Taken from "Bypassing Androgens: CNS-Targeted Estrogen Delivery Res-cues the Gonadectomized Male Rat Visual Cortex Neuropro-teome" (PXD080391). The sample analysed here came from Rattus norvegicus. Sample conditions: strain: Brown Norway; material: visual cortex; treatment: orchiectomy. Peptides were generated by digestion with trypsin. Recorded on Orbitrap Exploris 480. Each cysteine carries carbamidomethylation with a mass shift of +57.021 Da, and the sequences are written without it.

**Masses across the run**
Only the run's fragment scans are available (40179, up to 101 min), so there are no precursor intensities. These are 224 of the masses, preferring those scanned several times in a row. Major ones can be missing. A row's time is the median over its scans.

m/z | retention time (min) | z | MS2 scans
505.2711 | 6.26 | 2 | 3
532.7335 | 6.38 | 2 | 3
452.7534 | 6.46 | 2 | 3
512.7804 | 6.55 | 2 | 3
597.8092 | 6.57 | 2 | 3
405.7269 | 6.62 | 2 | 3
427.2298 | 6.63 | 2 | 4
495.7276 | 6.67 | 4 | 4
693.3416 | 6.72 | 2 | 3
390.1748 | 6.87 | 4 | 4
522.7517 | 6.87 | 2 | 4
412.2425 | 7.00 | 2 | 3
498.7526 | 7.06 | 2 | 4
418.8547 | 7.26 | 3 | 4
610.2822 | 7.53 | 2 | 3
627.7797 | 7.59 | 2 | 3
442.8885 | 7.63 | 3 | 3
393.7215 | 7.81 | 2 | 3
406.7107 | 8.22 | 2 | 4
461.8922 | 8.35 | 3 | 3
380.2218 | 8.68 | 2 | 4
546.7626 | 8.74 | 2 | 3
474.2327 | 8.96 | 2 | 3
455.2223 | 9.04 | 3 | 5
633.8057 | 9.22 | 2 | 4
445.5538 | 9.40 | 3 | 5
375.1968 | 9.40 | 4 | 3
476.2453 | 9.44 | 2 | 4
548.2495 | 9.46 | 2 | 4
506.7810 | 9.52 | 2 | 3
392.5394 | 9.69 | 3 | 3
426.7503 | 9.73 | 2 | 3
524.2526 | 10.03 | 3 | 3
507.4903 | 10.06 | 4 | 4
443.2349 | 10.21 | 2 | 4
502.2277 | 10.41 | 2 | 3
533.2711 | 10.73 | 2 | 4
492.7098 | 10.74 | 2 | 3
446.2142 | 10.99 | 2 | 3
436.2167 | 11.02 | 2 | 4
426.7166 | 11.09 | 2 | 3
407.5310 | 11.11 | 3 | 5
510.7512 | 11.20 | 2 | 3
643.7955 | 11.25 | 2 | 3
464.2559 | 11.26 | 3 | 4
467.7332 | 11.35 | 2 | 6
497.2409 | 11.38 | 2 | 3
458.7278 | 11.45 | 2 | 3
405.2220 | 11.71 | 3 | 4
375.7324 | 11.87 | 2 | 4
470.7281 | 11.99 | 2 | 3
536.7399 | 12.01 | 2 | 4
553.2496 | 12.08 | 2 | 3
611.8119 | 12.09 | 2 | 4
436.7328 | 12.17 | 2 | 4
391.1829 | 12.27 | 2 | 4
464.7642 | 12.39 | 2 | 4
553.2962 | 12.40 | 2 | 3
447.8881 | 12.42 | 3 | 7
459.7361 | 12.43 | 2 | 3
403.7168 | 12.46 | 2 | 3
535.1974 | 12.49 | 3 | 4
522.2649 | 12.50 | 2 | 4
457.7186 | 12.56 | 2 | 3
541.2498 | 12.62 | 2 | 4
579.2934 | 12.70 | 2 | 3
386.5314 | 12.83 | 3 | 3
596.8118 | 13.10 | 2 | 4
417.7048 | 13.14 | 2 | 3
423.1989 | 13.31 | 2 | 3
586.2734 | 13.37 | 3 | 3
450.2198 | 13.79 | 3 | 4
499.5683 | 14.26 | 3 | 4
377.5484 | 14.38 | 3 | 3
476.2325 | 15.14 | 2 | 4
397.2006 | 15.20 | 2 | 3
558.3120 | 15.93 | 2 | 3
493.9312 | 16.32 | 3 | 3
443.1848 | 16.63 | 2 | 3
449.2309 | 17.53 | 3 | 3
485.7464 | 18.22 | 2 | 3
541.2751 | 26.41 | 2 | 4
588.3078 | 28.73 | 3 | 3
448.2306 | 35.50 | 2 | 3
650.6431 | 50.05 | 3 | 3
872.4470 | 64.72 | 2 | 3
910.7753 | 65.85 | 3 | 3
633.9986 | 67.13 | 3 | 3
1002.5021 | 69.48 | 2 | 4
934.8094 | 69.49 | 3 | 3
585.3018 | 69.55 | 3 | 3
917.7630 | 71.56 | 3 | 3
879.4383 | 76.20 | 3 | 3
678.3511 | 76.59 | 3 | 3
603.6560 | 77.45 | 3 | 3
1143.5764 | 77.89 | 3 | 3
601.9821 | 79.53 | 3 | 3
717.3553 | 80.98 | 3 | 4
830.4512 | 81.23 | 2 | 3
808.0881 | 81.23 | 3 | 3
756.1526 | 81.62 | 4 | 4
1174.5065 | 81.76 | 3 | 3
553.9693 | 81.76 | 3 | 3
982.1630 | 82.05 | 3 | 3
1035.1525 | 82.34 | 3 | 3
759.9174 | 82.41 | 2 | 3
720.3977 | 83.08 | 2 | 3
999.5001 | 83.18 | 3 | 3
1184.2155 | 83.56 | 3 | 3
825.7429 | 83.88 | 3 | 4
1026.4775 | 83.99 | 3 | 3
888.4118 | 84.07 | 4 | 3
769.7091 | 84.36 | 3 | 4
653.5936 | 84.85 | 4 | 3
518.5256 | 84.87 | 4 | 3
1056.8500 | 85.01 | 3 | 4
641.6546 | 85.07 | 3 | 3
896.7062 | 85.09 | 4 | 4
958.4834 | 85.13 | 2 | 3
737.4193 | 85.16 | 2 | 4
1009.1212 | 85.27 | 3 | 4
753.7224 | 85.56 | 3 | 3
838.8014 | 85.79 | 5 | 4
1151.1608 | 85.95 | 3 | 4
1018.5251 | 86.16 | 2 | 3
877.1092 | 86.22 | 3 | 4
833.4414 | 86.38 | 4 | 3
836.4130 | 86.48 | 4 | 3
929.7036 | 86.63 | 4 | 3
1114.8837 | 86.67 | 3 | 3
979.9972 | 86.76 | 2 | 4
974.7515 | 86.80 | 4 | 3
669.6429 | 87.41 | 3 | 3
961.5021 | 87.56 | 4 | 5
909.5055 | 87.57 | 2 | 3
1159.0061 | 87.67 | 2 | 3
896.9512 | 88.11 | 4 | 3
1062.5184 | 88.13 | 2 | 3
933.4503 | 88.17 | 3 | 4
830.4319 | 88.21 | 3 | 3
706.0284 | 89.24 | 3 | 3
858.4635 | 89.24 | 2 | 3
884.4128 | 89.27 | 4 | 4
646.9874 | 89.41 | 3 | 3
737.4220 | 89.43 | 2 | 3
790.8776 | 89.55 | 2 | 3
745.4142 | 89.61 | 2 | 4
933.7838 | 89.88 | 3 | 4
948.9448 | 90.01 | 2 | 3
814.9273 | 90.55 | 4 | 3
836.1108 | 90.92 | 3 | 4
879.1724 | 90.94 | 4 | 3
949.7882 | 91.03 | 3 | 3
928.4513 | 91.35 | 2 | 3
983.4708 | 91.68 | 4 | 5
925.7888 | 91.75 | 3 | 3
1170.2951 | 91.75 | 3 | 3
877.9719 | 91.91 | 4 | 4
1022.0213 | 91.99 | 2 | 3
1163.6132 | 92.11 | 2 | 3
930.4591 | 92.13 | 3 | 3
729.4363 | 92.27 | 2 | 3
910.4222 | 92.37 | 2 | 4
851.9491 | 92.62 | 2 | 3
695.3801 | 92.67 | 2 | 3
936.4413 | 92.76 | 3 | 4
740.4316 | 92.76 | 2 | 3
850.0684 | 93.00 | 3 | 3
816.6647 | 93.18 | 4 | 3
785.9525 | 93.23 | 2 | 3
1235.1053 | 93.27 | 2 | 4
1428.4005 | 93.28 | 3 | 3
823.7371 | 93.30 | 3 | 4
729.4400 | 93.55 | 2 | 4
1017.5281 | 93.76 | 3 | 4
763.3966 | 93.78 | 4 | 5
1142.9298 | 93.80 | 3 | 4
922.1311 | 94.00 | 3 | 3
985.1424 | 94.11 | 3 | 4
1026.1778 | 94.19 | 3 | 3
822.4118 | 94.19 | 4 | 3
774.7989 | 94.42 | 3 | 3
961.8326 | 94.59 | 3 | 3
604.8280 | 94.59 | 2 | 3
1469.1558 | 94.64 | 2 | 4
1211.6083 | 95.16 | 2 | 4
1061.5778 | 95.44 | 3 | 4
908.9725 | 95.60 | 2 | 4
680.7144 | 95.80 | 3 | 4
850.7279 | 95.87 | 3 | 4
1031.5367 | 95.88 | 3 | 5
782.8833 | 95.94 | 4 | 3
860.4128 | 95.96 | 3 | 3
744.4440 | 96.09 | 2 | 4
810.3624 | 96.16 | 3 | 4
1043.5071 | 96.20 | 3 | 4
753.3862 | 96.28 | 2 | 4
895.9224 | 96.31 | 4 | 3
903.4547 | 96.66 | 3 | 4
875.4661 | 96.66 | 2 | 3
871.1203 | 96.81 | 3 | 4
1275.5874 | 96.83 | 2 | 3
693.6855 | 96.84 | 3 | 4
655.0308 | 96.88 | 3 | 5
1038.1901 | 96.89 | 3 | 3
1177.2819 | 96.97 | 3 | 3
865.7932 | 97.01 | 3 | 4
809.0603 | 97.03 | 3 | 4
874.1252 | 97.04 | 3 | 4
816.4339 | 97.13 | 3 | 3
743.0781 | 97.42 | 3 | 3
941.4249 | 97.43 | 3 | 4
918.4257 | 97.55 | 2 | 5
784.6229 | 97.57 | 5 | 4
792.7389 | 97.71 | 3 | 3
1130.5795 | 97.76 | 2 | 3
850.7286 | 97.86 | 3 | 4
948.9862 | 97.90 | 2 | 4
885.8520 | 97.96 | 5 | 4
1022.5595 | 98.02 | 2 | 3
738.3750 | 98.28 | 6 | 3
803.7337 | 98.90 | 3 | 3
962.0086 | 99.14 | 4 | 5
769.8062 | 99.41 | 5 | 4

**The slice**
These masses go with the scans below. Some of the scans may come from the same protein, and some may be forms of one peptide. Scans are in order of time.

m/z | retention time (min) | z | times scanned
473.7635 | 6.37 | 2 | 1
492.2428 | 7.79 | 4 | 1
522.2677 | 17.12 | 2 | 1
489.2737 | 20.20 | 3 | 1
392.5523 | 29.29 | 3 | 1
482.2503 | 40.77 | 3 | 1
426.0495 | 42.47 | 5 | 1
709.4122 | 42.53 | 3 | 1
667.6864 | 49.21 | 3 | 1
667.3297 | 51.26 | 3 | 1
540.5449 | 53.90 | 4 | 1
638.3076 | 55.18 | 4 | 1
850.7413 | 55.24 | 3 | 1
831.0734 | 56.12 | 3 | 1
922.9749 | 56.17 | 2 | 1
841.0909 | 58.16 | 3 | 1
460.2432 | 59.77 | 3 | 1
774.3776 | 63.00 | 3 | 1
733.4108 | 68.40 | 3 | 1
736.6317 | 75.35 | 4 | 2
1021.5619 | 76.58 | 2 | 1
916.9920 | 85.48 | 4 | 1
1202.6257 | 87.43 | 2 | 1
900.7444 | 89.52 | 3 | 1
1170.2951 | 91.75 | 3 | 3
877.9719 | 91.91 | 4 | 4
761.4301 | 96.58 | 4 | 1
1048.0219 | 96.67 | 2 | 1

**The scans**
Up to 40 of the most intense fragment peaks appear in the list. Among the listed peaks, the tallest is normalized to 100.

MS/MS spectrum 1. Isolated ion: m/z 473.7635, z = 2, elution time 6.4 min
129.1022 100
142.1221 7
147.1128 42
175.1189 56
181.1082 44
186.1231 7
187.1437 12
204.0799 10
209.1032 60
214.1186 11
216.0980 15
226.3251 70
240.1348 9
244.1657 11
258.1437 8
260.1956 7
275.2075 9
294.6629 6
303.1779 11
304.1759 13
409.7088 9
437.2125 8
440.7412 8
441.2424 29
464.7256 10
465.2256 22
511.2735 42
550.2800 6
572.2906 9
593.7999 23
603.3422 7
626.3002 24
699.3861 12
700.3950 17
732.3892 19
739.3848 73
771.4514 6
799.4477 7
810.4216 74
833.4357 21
Top hit: LTEEQAKK (probable)
Protein: Disks large homolog 2 (Dlg2, Q63622)
Ions assigned: y1+ (147.1128), y2+ (275.2075), y5+ (603.3422), y6+ (732.3892), y7+ (833.4357), y1-H2O+ (129.1022), a2+ (187.1437)
Further peaks fit a co-eluting peptide: HALDAHQR, 2+, precursor 474.24. Ions: y1+ (175.1189), b2+ (209.1032), y2+ (303.1779), b4+ (437.2125), y4+ (511.2735), y5+ (626.3002), y6+ (739.3848), y7+ (810.4216)

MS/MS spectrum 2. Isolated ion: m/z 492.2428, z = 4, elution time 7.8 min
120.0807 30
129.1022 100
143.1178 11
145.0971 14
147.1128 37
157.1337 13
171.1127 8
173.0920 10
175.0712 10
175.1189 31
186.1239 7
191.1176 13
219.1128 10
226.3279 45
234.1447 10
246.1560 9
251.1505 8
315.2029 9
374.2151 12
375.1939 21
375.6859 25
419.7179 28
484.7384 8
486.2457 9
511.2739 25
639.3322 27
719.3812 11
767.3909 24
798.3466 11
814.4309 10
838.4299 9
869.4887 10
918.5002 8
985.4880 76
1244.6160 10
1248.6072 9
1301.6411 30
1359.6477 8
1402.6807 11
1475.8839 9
Top hit: DSGSPHKRPGQQDSSSPAK (possible)
Protein: non-specific serine/threonine protein kinase (Wnk2, A0A0G2KAS8), if the peptide is right
Ions assigned: y1+ (147.1128), y3+ (315.2029), y1-H2O+ (129.1022), a2+ (175.0712)
Further peaks fit a co-eluting peptide: ATGKEMHGKNWSK, 3+, precursor 491.91. Ions: b2+ (173.0920), y2+ (234.1447), y6+ (719.3812), y10+ (1244.6160), y11+ (1301.6411), y12+ (1402.6807)

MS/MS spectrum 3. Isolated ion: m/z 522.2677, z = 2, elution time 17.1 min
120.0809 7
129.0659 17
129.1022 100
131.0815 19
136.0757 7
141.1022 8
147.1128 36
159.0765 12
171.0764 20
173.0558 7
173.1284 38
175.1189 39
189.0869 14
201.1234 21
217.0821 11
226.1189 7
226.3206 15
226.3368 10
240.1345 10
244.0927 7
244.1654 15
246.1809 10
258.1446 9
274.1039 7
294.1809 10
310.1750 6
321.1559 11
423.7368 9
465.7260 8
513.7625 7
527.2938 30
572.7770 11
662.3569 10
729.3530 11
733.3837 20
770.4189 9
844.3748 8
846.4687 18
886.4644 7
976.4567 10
Top hit: LCDKPASPR (probable)
Protein: Disks large homolog 2 (Dlg2, Q63622)
Ions assigned: y1+ (175.1189), y5+ (527.2938), y7+ (770.4189), y8++ (465.7260), prec-NH3++ (513.7625)

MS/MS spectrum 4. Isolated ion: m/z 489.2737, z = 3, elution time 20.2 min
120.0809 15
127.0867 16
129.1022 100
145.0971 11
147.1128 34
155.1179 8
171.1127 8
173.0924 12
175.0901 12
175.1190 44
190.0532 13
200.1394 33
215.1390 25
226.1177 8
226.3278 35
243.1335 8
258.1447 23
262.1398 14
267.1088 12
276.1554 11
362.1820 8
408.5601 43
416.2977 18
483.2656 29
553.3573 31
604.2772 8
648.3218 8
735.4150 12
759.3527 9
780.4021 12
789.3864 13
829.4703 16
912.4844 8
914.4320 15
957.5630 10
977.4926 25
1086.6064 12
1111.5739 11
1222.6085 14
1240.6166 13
Top hit: KHIQDLNWQRK (possible)
Protein: Pre-mRNA-splicing factor SPF27 (Bcas2, F7F5E6), if the peptide is right
Ions assigned: y1+ (147.1128), b6+ (735.4150), y1-H2O+ (129.1022), prec-H2O+++ (483.2656)

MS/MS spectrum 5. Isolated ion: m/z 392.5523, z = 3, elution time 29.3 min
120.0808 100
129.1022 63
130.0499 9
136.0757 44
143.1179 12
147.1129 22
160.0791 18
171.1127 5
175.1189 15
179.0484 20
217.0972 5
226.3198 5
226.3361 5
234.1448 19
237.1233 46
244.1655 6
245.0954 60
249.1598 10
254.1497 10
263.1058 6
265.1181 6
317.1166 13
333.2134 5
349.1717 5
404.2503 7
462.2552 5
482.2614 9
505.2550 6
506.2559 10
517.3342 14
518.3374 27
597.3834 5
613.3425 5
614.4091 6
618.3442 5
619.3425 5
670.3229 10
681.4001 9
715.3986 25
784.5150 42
Top hit: FNAKPGVIDSK (confident)
Protein: Disks large homolog 2 (Dlg2, Q63622)
Ions assigned: y1+ (147.1129), y2+ (234.1448), y3+ (349.1717), y4+ (462.2552), y6+ (618.3442), y7+ (715.3986), y1-H2O+ (129.1022), b2-NH3+ (245.0954), int PGV (254.1497), int PGVID (482.2614), immonium F (120.0808)

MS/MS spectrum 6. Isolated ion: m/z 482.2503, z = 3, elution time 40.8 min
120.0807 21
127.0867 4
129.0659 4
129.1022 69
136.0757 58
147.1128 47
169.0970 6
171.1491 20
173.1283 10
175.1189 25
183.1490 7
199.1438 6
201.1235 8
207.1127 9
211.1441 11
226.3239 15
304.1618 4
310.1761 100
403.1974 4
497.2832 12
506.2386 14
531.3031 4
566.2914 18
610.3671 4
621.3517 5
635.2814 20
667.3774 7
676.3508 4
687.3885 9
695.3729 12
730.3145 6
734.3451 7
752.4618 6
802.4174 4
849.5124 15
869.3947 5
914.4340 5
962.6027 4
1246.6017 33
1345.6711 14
Top hit: VVDSIEDEVQRR (confident)
Protein: Phenylalanine--tRNA ligase alpha subunit (Farsa, Q505J8)
Ions assigned: y1+ (175.1189), y5+ (687.3885), y6+ (802.4174), y9++ (566.2914), y10+ (1246.6017), y11+ (1345.6711), b2+ (199.1438), y7-NH3+ (914.4340), b8-H2O+ (869.3947), a2+ (171.1491)

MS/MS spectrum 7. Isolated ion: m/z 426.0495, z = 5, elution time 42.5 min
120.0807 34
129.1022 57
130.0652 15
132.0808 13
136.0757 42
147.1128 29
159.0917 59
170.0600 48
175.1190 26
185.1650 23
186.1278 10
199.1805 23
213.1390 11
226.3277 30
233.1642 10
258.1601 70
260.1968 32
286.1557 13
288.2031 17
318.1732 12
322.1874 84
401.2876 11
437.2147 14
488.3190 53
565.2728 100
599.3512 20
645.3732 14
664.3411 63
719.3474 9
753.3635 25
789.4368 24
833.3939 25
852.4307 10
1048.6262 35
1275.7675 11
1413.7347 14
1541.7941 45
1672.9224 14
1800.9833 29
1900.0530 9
Top hit: ILVQARPGQDIRPIGHDIK (probable)
Protein: Gephyrin (Gphn, Q03555)
Ions assigned: y1+ (147.1128), y2+ (260.1968), y9+ (1048.6262), y15+ (1672.9224), y16+ (1800.9833), y17+ (1900.0530), y1-H2O+ (129.1022), a2+ (199.1805)

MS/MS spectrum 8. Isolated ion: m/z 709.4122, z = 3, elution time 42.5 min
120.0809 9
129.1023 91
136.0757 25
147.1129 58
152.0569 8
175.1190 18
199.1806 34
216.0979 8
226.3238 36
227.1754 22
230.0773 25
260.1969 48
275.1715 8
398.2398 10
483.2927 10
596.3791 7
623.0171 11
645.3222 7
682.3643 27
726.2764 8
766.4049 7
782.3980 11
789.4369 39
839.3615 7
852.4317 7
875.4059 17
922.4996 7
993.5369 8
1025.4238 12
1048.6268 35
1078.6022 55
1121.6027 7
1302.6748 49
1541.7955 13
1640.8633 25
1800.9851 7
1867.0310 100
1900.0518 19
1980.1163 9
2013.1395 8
The same neutral mass as scan 7, at another charge and at about the same time. Recurring here: scan 7's y1+, y2+, y9+, y16+ and y17+.
Top hit: ILVQARPGQDIRPIGHDIK (probable)
Protein: Gephyrin (Gphn, Q03555)
Ions assigned: y1+ (147.1129), y2+ (260.1969), y9+ (1048.6268), y16+ (1800.9851), y17+ (1900.0518), y18+ (2013.1395), b2+ (227.1754), b10+ (1078.6022), b17+ (1867.0310), b18+ (1980.1163), y1-H2O+ (129.1023), a2+ (199.1806)

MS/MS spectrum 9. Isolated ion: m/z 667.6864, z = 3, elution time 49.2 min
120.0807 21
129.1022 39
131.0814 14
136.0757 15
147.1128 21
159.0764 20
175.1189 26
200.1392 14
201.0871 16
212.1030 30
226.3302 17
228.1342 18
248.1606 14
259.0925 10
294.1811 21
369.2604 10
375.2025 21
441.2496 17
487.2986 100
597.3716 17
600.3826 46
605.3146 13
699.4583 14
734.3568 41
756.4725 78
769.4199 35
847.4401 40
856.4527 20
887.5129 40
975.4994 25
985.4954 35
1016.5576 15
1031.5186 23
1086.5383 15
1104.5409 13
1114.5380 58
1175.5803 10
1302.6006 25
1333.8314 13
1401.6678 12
Top hit: RVILDGDSEEMGVIPSKR (confident)
Protein: Disks large homolog 2 (Dlg2, Q63622)
Ions assigned: y1+ (175.1189), y4+ (487.2986), y5+ (600.3826), y7+ (756.4725), y8+ (887.5129), y9+ (1016.5576), b3+ (369.2604), b5+ (597.3716), b7+ (769.4199), b8+ (856.4527), b9+ (985.4954), b10+ (1114.5380), b12+ (1302.6006), b13+ (1401.6678), b2-NH3++ (120.0807), a10+ (1086.5383), int EE (259.0925)
Further peaks fit a co-eluting peptide: ASAEQIEEEVTK, 2+, precursor 667.33. Ions: y1+ (147.1128), b2+ (159.0764), y2+ (248.1606), y5+ (605.3146), y6+ (734.3568), y7+ (847.4401), y8+ (975.4994), y9+ (1104.5409), y10+ (1175.5803)

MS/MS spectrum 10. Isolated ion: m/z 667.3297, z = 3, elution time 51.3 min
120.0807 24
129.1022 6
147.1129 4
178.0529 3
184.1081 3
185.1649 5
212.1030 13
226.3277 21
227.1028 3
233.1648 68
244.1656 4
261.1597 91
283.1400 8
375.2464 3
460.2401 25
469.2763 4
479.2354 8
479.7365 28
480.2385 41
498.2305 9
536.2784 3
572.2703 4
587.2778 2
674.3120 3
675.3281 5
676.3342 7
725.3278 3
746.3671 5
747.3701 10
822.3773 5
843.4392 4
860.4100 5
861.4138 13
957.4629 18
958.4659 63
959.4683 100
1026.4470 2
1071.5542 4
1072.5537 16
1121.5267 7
Top hit: RSEVDSPGESLSWTPQPK (probable)
Protein: KIAA1671 homolog (Kiaa1671, A0A8I6AS67)
Ions assigned: y1+ (147.1129), y2+ (244.1656), y4+ (469.2763), y7+ (843.4392), b5+ (587.2778), b6+ (674.3120), y1-H2O+ (129.1022), b10-H2O+ (1026.4470)
Further peaks fit a co-eluting peptide: FLIPNASQPESK, 2+, precursor 665.85. Ions: b2+ (261.1597), y4+ (460.2401), y6+ (675.3281), y7+ (746.3671), y8+ (860.4100), y9+ (957.4629)

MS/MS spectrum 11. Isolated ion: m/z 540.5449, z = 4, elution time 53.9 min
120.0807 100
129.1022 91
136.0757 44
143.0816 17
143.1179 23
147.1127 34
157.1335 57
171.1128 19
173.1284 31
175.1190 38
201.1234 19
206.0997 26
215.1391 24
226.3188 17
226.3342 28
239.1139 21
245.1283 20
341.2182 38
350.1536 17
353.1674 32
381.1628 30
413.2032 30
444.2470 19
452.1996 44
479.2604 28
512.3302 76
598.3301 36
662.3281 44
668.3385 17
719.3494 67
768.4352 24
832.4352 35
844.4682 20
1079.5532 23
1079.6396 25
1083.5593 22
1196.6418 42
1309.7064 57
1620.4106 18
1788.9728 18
Top hit: QEINYTRPVIILGPM[Oxidation]KDR (probable)
Protein: Disks large homolog 2 (Dlg2, Q63622)
Ions assigned: y1+ (175.1190), y5+ (662.3281), y6+ (719.3494), y7+ (832.4352), y15+ (1788.9728), y5-CH4SO+ (598.3301), y7-CH4SO+ (768.4352), b9-H2O+ (1083.5593), b10-H2O+ (1196.6418), immonium Y (136.0757)

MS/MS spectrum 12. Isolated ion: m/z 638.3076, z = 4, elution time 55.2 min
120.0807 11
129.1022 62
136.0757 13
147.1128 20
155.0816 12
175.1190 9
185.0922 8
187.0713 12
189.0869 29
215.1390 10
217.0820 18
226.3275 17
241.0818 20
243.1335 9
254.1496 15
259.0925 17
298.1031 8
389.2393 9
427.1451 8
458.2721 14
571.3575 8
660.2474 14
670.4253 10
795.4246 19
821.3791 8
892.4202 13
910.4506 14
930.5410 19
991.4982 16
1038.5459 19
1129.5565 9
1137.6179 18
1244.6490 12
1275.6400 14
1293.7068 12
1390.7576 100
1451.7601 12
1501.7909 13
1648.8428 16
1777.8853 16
Top hit: SEQGEELEEEPGVVKDYKDLEK (confident)
Protein: Mitochondrial transcription rescue factor 1 (Mtres1, A0A8I6A8Y4)
Ions assigned: y1+ (147.1128), y3+ (389.2393), y6+ (795.4246), y7+ (910.4506), y8+ (1038.5459), y9+ (1137.6179), y11+ (1293.7068), y12+ (1390.7576), y14+ (1648.8428), y15+ (1777.8853), b2+ (217.0820), b6+ (660.2474), y1-H2O+ (129.1022), y13-H2O+ (1501.7909), a2+ (189.0869), int PG (155.0816), int GE (187.0713), int EL-CO (215.1390), int EE-H2O (241.0818), int EL (243.1335), int PGV (254.1496), int EE (259.0925), immonium Y (136.0757)
Further peaks fit a co-eluting peptide: KMNLGVGAYRDDNGKPYVLPSVR, 4+, precursor 638.09. Ions: y1+ (175.1190), y4+ (458.2721), y5+ (571.3575), y6+ (670.4253), y8+ (930.5410)

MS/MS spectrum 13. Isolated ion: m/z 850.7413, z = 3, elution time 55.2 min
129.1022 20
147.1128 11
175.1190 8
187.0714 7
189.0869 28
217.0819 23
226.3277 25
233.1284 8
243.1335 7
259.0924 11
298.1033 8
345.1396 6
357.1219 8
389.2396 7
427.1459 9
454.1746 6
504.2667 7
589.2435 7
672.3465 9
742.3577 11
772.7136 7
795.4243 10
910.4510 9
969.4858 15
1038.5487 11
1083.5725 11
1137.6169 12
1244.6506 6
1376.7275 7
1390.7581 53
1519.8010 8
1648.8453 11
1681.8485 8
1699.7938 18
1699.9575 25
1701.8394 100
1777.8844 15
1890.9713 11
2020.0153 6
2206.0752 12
Same neutral mass as scan 12, in a different charge state and at about the same time. Recurring here: scan 12's y3+, y6+, y7+, y8+, y9+, y12+, y14+ and y15+.
Top hit: SEQGEELEEEPGVVKDYKDLEK (confident)
Protein: Mitochondrial transcription rescue factor 1 (Mtres1, A0A8I6A8Y4)
Ions assigned: y1+ (147.1128), y3+ (389.2396), y4+ (504.2667), y6+ (795.4243), y7+ (910.4510), y8+ (1038.5487), y9+ (1137.6169), y12+ (1390.7581), y13+ (1519.8010), y14+ (1648.8453), y15+ (1777.8844), y16+ (1890.9713), y17+ (2020.0153), y19+ (2206.0752), b2+ (217.0819), b3+ (345.1396), y1-H2O+ (129.1022), a2+ (189.0869), int GE (187.0714), int EL (243.1335), int EE (259.0924)

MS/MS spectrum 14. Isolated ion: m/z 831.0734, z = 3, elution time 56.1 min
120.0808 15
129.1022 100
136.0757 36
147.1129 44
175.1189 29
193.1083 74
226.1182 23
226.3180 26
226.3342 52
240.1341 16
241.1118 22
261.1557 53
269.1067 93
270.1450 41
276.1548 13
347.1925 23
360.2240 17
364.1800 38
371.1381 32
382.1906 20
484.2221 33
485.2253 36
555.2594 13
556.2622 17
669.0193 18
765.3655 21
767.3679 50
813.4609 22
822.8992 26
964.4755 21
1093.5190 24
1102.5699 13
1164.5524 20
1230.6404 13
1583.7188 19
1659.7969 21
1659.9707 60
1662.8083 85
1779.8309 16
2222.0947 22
Top hit: HMLVEDDYTRPPEPVYSTVNK picked at isotope +1 (probable)
Protein: Disks large homolog 2 (Dlg2, Q63622)
Ions assigned: y1+ (147.1129), y2+ (261.1557), y3+ (360.2240), y11+ (1230.6404), y19+ (2222.0947), b2+ (269.1067), b3+ (382.1906), b13+ (1583.7188), b15+ (1779.8309), y1-H2O+ (129.1022), b3-H2O+ (364.1800), a2+ (241.1118), immonium Y (136.0757)

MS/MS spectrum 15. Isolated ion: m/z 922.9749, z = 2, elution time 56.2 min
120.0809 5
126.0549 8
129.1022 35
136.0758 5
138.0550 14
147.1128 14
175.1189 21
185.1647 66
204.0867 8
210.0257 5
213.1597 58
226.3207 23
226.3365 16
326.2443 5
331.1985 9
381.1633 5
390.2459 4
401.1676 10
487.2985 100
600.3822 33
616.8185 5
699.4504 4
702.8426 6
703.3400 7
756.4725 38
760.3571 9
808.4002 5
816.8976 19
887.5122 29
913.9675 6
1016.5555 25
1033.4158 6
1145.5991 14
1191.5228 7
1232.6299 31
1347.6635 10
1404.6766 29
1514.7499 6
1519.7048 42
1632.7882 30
Relative to scan 9, this peptide measures about 156.10 Da lighter. The peaks in common include that scan's y1+, y4+, y5+, y7+, y8+ and y9+. Shifted by that mass: scan 9's b3+ to 213.1597 (b2+ here).
Top hit: VILDGDSEEMGVIPSKR (confident)
Protein: Disks large homolog 2 (Dlg2, Q63622)
Ions assigned: y1+ (175.1189), y3+ (390.2459), y4+ (487.2985), y5+ (600.3822), y6+ (699.4504), y7+ (756.4725), y8+ (887.5122), y9+ (1016.5555), y10+ (1145.5991), y11+ (1232.6299), y11++ (616.8185), y12+ (1347.6635), y13+ (1404.6766), y13++ (702.8426), y14+ (1519.7048), y14++ (760.3571), y15+ (1632.7882), y15++ (816.8976), b2+ (213.1597), b3+ (326.2443), a2+ (185.1647), prec-H2O++ (913.9675), int LDGD (401.1676), y13++ isotope (703.3400)

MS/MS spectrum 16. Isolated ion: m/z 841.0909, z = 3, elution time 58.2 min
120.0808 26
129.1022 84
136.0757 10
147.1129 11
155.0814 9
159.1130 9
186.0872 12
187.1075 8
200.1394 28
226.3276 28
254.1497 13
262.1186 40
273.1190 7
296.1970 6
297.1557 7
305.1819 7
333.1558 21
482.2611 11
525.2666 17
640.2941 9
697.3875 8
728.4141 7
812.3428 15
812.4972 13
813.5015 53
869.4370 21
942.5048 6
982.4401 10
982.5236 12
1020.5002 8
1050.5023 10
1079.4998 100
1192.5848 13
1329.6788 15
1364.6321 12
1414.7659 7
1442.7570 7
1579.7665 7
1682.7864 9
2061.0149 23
Relative to scan 5, the neutral mass is about 1345.62 Da heavier. Shared peaks include scan 5's y1+. Shifted by that mass: that scan's y2+ to 1579.7665 (y16+ here), y7+ to 2061.0149 (y21+ here).
Top hit: FNAKPGVIDSKGDIPGLGDDGYGTK (confident)
Protein: Disks large homolog 2 (Dlg2, Q63622)
Ions assigned: y1+ (147.1129), y3+ (305.1819), y5+ (525.2666), y6+ (640.2941), y8+ (812.3428), y10+ (982.4401), y11+ (1079.4998), y12+ (1192.5848), y14+ (1364.6321), y16+ (1579.7665), y21+ (2061.0149), b2+ (262.1186), b3+ (333.1558), b9+ (942.5048), b13+ (1329.6788), b14+ (1442.7570), y1-H2O+ (129.1022), a14+ (1414.7659), int PG (155.0814), int NA (186.0872), int AK (200.1394), int PGV (254.1497), int PGVID (482.2611), immonium F (120.0808), immonium Y (136.0757)

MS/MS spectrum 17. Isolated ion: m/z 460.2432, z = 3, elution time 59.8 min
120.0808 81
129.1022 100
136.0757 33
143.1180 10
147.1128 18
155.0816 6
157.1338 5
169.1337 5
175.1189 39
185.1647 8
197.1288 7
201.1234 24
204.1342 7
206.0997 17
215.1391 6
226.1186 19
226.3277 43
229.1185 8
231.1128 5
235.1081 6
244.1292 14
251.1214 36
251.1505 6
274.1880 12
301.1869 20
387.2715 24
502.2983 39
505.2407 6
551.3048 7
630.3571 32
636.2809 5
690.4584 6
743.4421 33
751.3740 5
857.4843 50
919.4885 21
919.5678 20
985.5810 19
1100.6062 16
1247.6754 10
Top hit: MFDKNLQDLVR (confident)
Protein: AP-3 complex subunit delta-1 (Ap3d1, F7F0K5)
Ions assigned: y1+ (175.1189), y2+ (274.1880), y3+ (387.2715), y4+ (502.2983), y5+ (630.3571), y6+ (743.4421), y7+ (857.4843), y8+ (985.5810), y9+ (1100.6062), y10+ (1247.6754), b5+ (636.2809), a2+ (251.1214), int DL-CO (201.1234), int DL (229.1185), int DK (244.1292), int FDKN (505.2407), immonium F (120.0808)

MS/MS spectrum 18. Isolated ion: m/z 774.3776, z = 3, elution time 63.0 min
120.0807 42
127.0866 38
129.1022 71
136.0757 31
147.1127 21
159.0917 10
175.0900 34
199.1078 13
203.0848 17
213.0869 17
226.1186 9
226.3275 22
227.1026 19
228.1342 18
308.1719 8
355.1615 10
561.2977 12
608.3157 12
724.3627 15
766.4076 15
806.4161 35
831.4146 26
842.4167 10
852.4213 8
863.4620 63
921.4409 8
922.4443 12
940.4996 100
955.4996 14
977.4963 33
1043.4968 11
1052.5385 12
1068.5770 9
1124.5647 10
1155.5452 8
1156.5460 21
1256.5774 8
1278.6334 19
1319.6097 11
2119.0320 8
Top hit: VAHFTFQPDPESLQYGQTQK (probable)
Protein: 2-oxoisovalerate dehydrogenase subunit beta, mitochondrial (Bckdhb, P35738)
Ions assigned: y1+ (147.1127), y5+ (561.2977), y6+ (724.3627), y7+ (852.4213), y9+ (1052.5385), y11+ (1278.6334), b3+ (308.1719), b7+ (831.4146), b9+ (1043.4968), y1-H2O+ (129.1022), immonium F (120.0807), immonium Y (136.0757)

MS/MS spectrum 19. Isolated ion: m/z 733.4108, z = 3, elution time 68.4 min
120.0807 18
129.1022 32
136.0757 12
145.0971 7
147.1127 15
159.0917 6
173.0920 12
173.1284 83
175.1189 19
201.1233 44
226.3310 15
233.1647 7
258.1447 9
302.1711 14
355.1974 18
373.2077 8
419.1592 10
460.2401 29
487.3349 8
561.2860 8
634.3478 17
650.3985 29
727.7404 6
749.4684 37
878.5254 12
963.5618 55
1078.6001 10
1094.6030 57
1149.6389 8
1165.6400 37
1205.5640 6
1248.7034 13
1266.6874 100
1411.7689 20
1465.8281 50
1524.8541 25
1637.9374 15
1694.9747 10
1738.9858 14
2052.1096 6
Top hit: RREPLPSLEAVYLITPSEK (probable)
Protein: Syntaxin-binding protein 1 (Stxbp1, P61765)
Ions assigned: y1+ (147.1127), y4+ (460.2401), y5+ (561.2860), b9+ (1078.6001), b10+ (1149.6389), b11+ (1248.7034), b12+ (1411.7689), b13+ (1524.8541), b14+ (1637.9374), b15+ (1738.9858), b18+ (2052.1096), y1-H2O+ (129.1022), y2-H2O+ (258.1447), y3-H2O++ (173.0920), prec-NH3+++ (727.7404), immonium Y (136.0757)
Further peaks fit a co-eluting peptide: TVTAMDVVYALKR, 2+, precursor 733.91. Ions: y1+ (175.1189), b2+ (201.1233), b3+ (302.1711), b4+ (373.2077), y4+ (487.3349), y5+ (650.3985), y6+ (749.4684), y8+ (963.5618), y9+ (1094.6030), y10+ (1165.6400), y11+ (1266.6874)

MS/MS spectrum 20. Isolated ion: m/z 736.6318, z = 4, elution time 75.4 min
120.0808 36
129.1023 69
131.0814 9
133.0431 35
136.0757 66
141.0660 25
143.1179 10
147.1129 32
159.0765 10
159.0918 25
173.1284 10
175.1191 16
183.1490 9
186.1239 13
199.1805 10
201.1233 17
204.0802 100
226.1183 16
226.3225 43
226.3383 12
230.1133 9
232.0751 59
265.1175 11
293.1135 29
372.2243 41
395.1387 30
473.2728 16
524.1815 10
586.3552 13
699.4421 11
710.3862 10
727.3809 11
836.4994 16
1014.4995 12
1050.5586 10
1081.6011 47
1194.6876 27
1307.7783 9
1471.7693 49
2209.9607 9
Top hit: CAYEVTQANGKWEVLIGSTHILTPQK (probable)
Protein: Syntaxin-binding protein 1 (Stxbp1, P61765)
Ions assigned: y1+ (147.1129), y3+ (372.2243), y4+ (473.2728), y5+ (586.3552), y6+ (699.4421), y7+ (836.4994), y10+ (1081.6011), y11+ (1194.6876), y12+ (1307.7783), b2+ (232.0751), b3+ (395.1387), b4+ (524.1815), y1-H2O+ (129.1023), a1+ (133.0431), a2+ (204.0802), int VT-CO (173.1284), int GK (186.1239), int VT (201.1233), int PQ (226.1183), int TQ (230.1133), int YE-CO (265.1175), int YE (293.1135), immonium Y (136.0757), immonium W (159.0918)

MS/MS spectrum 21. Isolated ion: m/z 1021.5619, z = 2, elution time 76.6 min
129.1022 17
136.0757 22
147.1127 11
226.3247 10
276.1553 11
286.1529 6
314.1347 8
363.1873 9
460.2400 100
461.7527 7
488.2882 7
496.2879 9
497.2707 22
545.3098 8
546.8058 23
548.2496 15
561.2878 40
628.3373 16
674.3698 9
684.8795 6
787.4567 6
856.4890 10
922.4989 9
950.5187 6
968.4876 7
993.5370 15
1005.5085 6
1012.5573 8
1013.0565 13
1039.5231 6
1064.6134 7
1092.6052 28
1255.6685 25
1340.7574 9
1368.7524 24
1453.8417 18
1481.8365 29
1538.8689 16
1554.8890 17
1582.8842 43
Relative to scan 19, this peptide measures about 156.10 Da lighter. Recurring here: that scan's y1+, y4+ and y5+. Moved by the same mass: scan 19's b9+ to 922.4989 (b8+ here), b10+ to 993.5370 (b9+ here), b11+ to 1092.6052 (b10+ here), b12+ to 1255.6685 (b11+ here), b13+ to 1368.7524 (b12+ here).
Top hit: REPLPSLEAVYLITPSEK (confident)
Protein: Syntaxin-binding protein 1 (Stxbp1, P61765)
Ions assigned: y1+ (147.1127), y2+ (276.1553), y3+ (363.1873), y4+ (460.2400), y5+ (561.2878), y6+ (674.3698), y7+ (787.4567), y8+ (950.5187), b2+ (286.1529), b4+ (496.2879), b8+ (922.4989), b9+ (993.5370), b9++ (497.2707), b10+ (1092.6052), b10++ (546.8058), b11+ (1255.6685), b11++ (628.3373), b12+ (1368.7524), b12++ (684.8795), b13+ (1481.8365), b14+ (1582.8842), y1-H2O+ (129.1022), a10+ (1064.6134), a12+ (1340.7574), a13+ (1453.8417), a14+ (1554.8890), prec-H2O++ (1012.5573), prec-NH3++ (1013.0565), int PSE (314.1347), immonium Y (136.0757)
Further peaks fit a co-eluting peptide: LATGSDDNCAAFFEGPPFK, 2+, precursor 1022.46. Ions: y4+ (488.2882), y5+ (545.3098), y8+ (968.4876), y9+ (1039.5231)

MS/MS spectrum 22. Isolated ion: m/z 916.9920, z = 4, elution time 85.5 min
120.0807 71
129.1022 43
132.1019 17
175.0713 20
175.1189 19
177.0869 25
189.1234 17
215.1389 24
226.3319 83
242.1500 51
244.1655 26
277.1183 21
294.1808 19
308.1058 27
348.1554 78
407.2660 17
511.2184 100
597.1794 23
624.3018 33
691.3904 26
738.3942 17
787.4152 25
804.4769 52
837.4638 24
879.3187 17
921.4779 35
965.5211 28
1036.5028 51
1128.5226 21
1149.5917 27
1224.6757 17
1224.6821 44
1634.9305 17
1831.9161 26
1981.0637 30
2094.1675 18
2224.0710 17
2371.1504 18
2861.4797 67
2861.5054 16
Top hit: LIQHAQIPPEDSEIITNMAHLGVPIVTDSTLRR (possible)
Protein: Syntaxin-binding protein 1 (Stxbp1, P61765), if the peptide is right
Ions assigned: y1+ (175.1189), y15+ (1634.9305), y18+ (1981.0637), y19+ (2094.1675), y26+ (2861.4797), b6+ (691.3904), b7+ (804.4769)

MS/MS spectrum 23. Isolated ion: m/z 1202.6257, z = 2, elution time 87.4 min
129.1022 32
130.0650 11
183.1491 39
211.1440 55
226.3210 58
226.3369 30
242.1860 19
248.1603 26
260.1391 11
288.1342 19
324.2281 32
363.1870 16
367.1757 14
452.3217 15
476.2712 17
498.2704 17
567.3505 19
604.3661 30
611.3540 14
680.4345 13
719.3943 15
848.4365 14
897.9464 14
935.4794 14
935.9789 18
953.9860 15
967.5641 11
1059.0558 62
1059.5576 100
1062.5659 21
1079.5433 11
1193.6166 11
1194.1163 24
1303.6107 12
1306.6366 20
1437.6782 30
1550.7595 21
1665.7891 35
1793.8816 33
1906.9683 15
Top hit: WTPIIKDIMEDTIEDKLDTK (probable)
Protein: Syntaxin-binding protein 1 (Stxbp1, P61765)
Ions assigned: y2+ (248.1603), y3+ (363.1870), y4+ (476.2712), y5+ (604.3661), y6+ (719.3943), y7+ (848.4365), y9+ (1062.5659), y11+ (1306.6366), y12+ (1437.6782), y13+ (1550.7595), y14+ (1665.7891), y15+ (1793.8816), y16+ (1906.9683), y16++ (953.9860), y18++ (1059.0558), b2+ (288.1342), b4+ (498.2704), b5+ (611.3540), b8+ (967.5641), y1-H2O+ (129.1022), b3-H2O+ (367.1757), a2+ (260.1391), prec-H2O++ (1193.6166), prec-NH3++ (1194.1163), int PI-CO (183.1491), int PI (211.1440), int IK (242.1860), int PII (324.2281), int PIIK (452.3217), int PIIKD (567.3505), int PIIKDI (680.4345), y18++ isotope (1059.5576)

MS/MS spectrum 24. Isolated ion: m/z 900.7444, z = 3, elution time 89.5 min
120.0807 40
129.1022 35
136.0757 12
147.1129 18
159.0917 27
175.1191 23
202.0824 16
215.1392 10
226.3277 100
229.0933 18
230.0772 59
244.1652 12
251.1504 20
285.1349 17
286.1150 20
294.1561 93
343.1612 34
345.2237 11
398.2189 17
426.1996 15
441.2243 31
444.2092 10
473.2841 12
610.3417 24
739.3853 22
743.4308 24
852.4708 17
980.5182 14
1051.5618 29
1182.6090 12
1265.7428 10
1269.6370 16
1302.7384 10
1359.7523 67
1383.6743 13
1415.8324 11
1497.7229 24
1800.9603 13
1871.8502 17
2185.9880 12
Top hit: NDITAWQDCVNNSMAQLEHQAVR (confident)
Protein: Pre-mRNA-splicing factor SPF27 (Bcas2, F7F5E6)
Ions assigned: y1+ (175.1191), y3+ (345.2237), y4+ (473.2841), y5+ (610.3417), y6+ (739.3853), y7+ (852.4708), y8+ (980.5182), y9+ (1051.5618), y10+ (1182.6090), y11+ (1269.6370), y12+ (1383.6743), y13+ (1497.7229), y16+ (1871.8502), y18+ (2185.9880), b2+ (230.0772), b3+ (343.1612), b4+ (444.2092), b4-H2O+ (426.1996), a2+ (202.0824), int IT (215.1392), int NN (229.0933), immonium W (159.0917)

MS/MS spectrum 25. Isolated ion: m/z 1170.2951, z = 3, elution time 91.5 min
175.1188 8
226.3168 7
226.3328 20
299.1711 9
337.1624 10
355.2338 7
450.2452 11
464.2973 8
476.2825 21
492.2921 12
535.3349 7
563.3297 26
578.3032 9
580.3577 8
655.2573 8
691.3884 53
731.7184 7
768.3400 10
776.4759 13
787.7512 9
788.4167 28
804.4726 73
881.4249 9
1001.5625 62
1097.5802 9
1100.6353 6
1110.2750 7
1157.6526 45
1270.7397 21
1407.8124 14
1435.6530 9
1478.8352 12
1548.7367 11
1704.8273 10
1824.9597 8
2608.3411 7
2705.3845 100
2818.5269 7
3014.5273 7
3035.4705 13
Top hit: LIQHAQIPPEDSEIITNMAHLGVPIVTDSTLR (probable)
Protein: Syntaxin-binding protein 1 (Stxbp1, P61765)
Ions assigned: y1+ (175.1188), y4+ (476.2825), y9+ (1001.5625), y10+ (1100.6353), y11+ (1157.6526), y12+ (1270.7397), y14+ (1478.8352), y17+ (1824.9597), y24+ (2608.3411), y25+ (2705.3845), b3+ (355.2338), b4+ (492.2921), b5+ (563.3297), b6+ (691.3884), b7+ (804.4726), a4+ (464.2973), a5+ (535.3349), a7+ (776.4759), int QHA (337.1624), int IQHA (450.2452), int PPEDSE (655.2573)

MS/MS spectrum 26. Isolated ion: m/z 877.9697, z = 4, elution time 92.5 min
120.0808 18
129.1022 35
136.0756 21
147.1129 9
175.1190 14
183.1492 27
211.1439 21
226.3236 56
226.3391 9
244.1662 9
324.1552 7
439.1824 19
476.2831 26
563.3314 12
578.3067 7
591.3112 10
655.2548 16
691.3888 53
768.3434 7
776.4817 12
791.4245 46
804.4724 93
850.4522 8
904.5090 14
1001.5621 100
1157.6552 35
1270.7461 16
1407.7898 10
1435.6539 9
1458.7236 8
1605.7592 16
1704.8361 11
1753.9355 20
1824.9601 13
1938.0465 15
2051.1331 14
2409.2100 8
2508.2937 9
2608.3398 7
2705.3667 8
The same neutral mass as scan 25, in a different charge state. The peaks in common include scan 25's y1+, y4+, y9+, y11+, y12+, y17+, y24+ and y25+.
Top hit: LIQHAQIPPEDSEIITNMAHLGVPIVTDSTLR (confident)
Protein: Syntaxin-binding protein 1 (Stxbp1, P61765)
Ions assigned: y1+ (175.1190), y4+ (476.2831), y5+ (591.3112), y7+ (791.4245), y8+ (904.5090), y9+ (1001.5621), y11+ (1157.6552), y12+ (1270.7461), y13+ (1407.7898), y17+ (1824.9601), y18+ (1938.0465), y19+ (2051.1331), y24+ (2608.3398), y25+ (2705.3667), b5+ (563.3314), b6+ (691.3888), b7+ (804.4724), b13+ (1458.7236), b22+ (2409.2100), b23+ (2508.2937), a7+ (776.4817), int IP-CO (183.1492), int IP (211.1439), int PPE (324.1552), int PPED (439.1824), int PPEDSE (655.2548)

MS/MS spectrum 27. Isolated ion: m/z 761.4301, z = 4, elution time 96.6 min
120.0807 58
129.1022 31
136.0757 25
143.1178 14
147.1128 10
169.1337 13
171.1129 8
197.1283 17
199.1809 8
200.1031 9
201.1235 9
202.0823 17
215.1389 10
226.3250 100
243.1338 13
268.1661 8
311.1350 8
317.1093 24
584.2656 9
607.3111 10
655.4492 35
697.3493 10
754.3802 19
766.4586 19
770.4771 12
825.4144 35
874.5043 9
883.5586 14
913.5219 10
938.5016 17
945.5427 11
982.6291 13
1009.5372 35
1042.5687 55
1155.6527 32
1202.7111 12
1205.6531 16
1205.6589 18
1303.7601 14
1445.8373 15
Top hit: none found

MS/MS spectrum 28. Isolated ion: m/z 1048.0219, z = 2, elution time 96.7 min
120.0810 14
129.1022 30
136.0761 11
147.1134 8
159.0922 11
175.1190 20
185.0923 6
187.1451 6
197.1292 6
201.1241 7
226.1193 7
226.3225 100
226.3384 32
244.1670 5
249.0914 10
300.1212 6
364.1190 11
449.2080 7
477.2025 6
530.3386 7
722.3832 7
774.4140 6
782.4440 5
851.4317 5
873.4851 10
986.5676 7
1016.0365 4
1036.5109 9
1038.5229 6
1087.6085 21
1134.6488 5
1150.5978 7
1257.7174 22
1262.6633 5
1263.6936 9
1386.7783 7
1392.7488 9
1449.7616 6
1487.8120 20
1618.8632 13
Top hit: M[Oxidation]TDIMTEGITIVEDINKR (confident)
Protein: Syntaxin-binding protein 1 (Stxbp1, P61765)
Ions assigned: y1+ (175.1190), y4+ (530.3386), y6+ (774.4140), y7+ (873.4851), y8+ (986.5676), y9+ (1087.6085), y11+ (1257.7174), y12+ (1386.7783), y13+ (1487.8120), y14+ (1618.8632), b2+ (249.0914), b3+ (364.1190), b4+ (477.2025), b2-CH4SO+ (185.0923), b3-CH4SO+ (300.1212), a4+ (449.2080)

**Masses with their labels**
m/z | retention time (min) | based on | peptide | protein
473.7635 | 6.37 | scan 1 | LTEEQAKK | Dlg2
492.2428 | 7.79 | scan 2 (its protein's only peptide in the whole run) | DSGSPHKRPGQQDSSSPAK (uncertain) | Wnk2, if the peptide is right (rests on one peptide)
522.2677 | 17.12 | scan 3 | LCDKPASPR | Dlg2
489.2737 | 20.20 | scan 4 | KHIQDLNWQRK (uncertain) | Bcas2, if the peptide is right
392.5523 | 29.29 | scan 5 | FNAKPGVIDSK | Dlg2
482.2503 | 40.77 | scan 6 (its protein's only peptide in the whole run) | VVDSIEDEVQRR | Farsa (rests on one peptide)
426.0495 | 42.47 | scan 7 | ILVQARPGQDIRPIGHDIK | Gphn
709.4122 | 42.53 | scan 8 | ILVQARPGQDIRPIGHDIK | Gphn
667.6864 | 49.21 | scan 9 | RVILDGDSEEMGVIPSKR | Dlg2
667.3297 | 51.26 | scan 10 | RSEVDSPGESLSWTPQPK | KIAA1671 homolog (A0A8I6AS67)
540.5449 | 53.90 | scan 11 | QEINYTRPVIILGPM[Oxidation]KDR | Dlg2
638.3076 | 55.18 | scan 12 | SEQGEELEEEPGVVKDYKDLEK | Mtres1
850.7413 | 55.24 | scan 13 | SEQGEELEEEPGVVKDYKDLEK | Mtres1
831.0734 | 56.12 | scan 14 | HMLVEDDYTRPPEPVYSTVNK picked at isotope +1 | Dlg2
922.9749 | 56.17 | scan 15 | VILDGDSEEMGVIPSKR | Dlg2
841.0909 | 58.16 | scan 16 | FNAKPGVIDSKGDIPGLGDDGYGTK | Dlg2
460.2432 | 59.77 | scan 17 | MFDKNLQDLVR | Ap3d1
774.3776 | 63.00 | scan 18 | VAHFTFQPDPESLQYGQTQK | Bckdhb
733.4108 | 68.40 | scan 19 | RREPLPSLEAVYLITPSEK | Stxbp1
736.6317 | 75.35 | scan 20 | CAYEVTQANGKWEVLIGSTHILTPQK | Stxbp1
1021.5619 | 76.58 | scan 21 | REPLPSLEAVYLITPSEK | Stxbp1
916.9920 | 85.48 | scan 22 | LIQHAQIPPEDSEIITNMAHLGVPIVTDSTLRR (uncertain) | Stxbp1, if the peptide is right
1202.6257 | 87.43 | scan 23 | WTPIIKDIMEDTIEDKLDTK | Stxbp1
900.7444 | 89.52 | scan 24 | NDITAWQDCVNNSMAQLEHQAVR | Bcas2
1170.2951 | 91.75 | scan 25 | LIQHAQIPPEDSEIITNMAHLGVPIVTDSTLR | Stxbp1
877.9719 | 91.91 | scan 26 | LIQHAQIPPEDSEIITNMAHLGVPIVTDSTLR | Stxbp1
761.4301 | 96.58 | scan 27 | no label | -
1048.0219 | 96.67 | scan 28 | M[Oxidation]TDIMTEGITIVEDINKR | Stxbp1

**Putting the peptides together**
- Scans 1, 3, 5, 9, 11, 14, 15 and 16: 8 peptides of Disks large homolog 2 (Dlg2, Q63622). These scans cover residues 333-362, 583-600, 615-639, 657-674 and 793-800 of its 852 residues.
- Scans 19, 20, 21, 23, 25, 26 and 28: 6 peptides of Syntaxin-binding protein 1 (Stxbp1, P61765). These scans cover residues 47-82, 426-457, 478-497 and 552-577 of its 594 residues. Scan 22 may belong here too.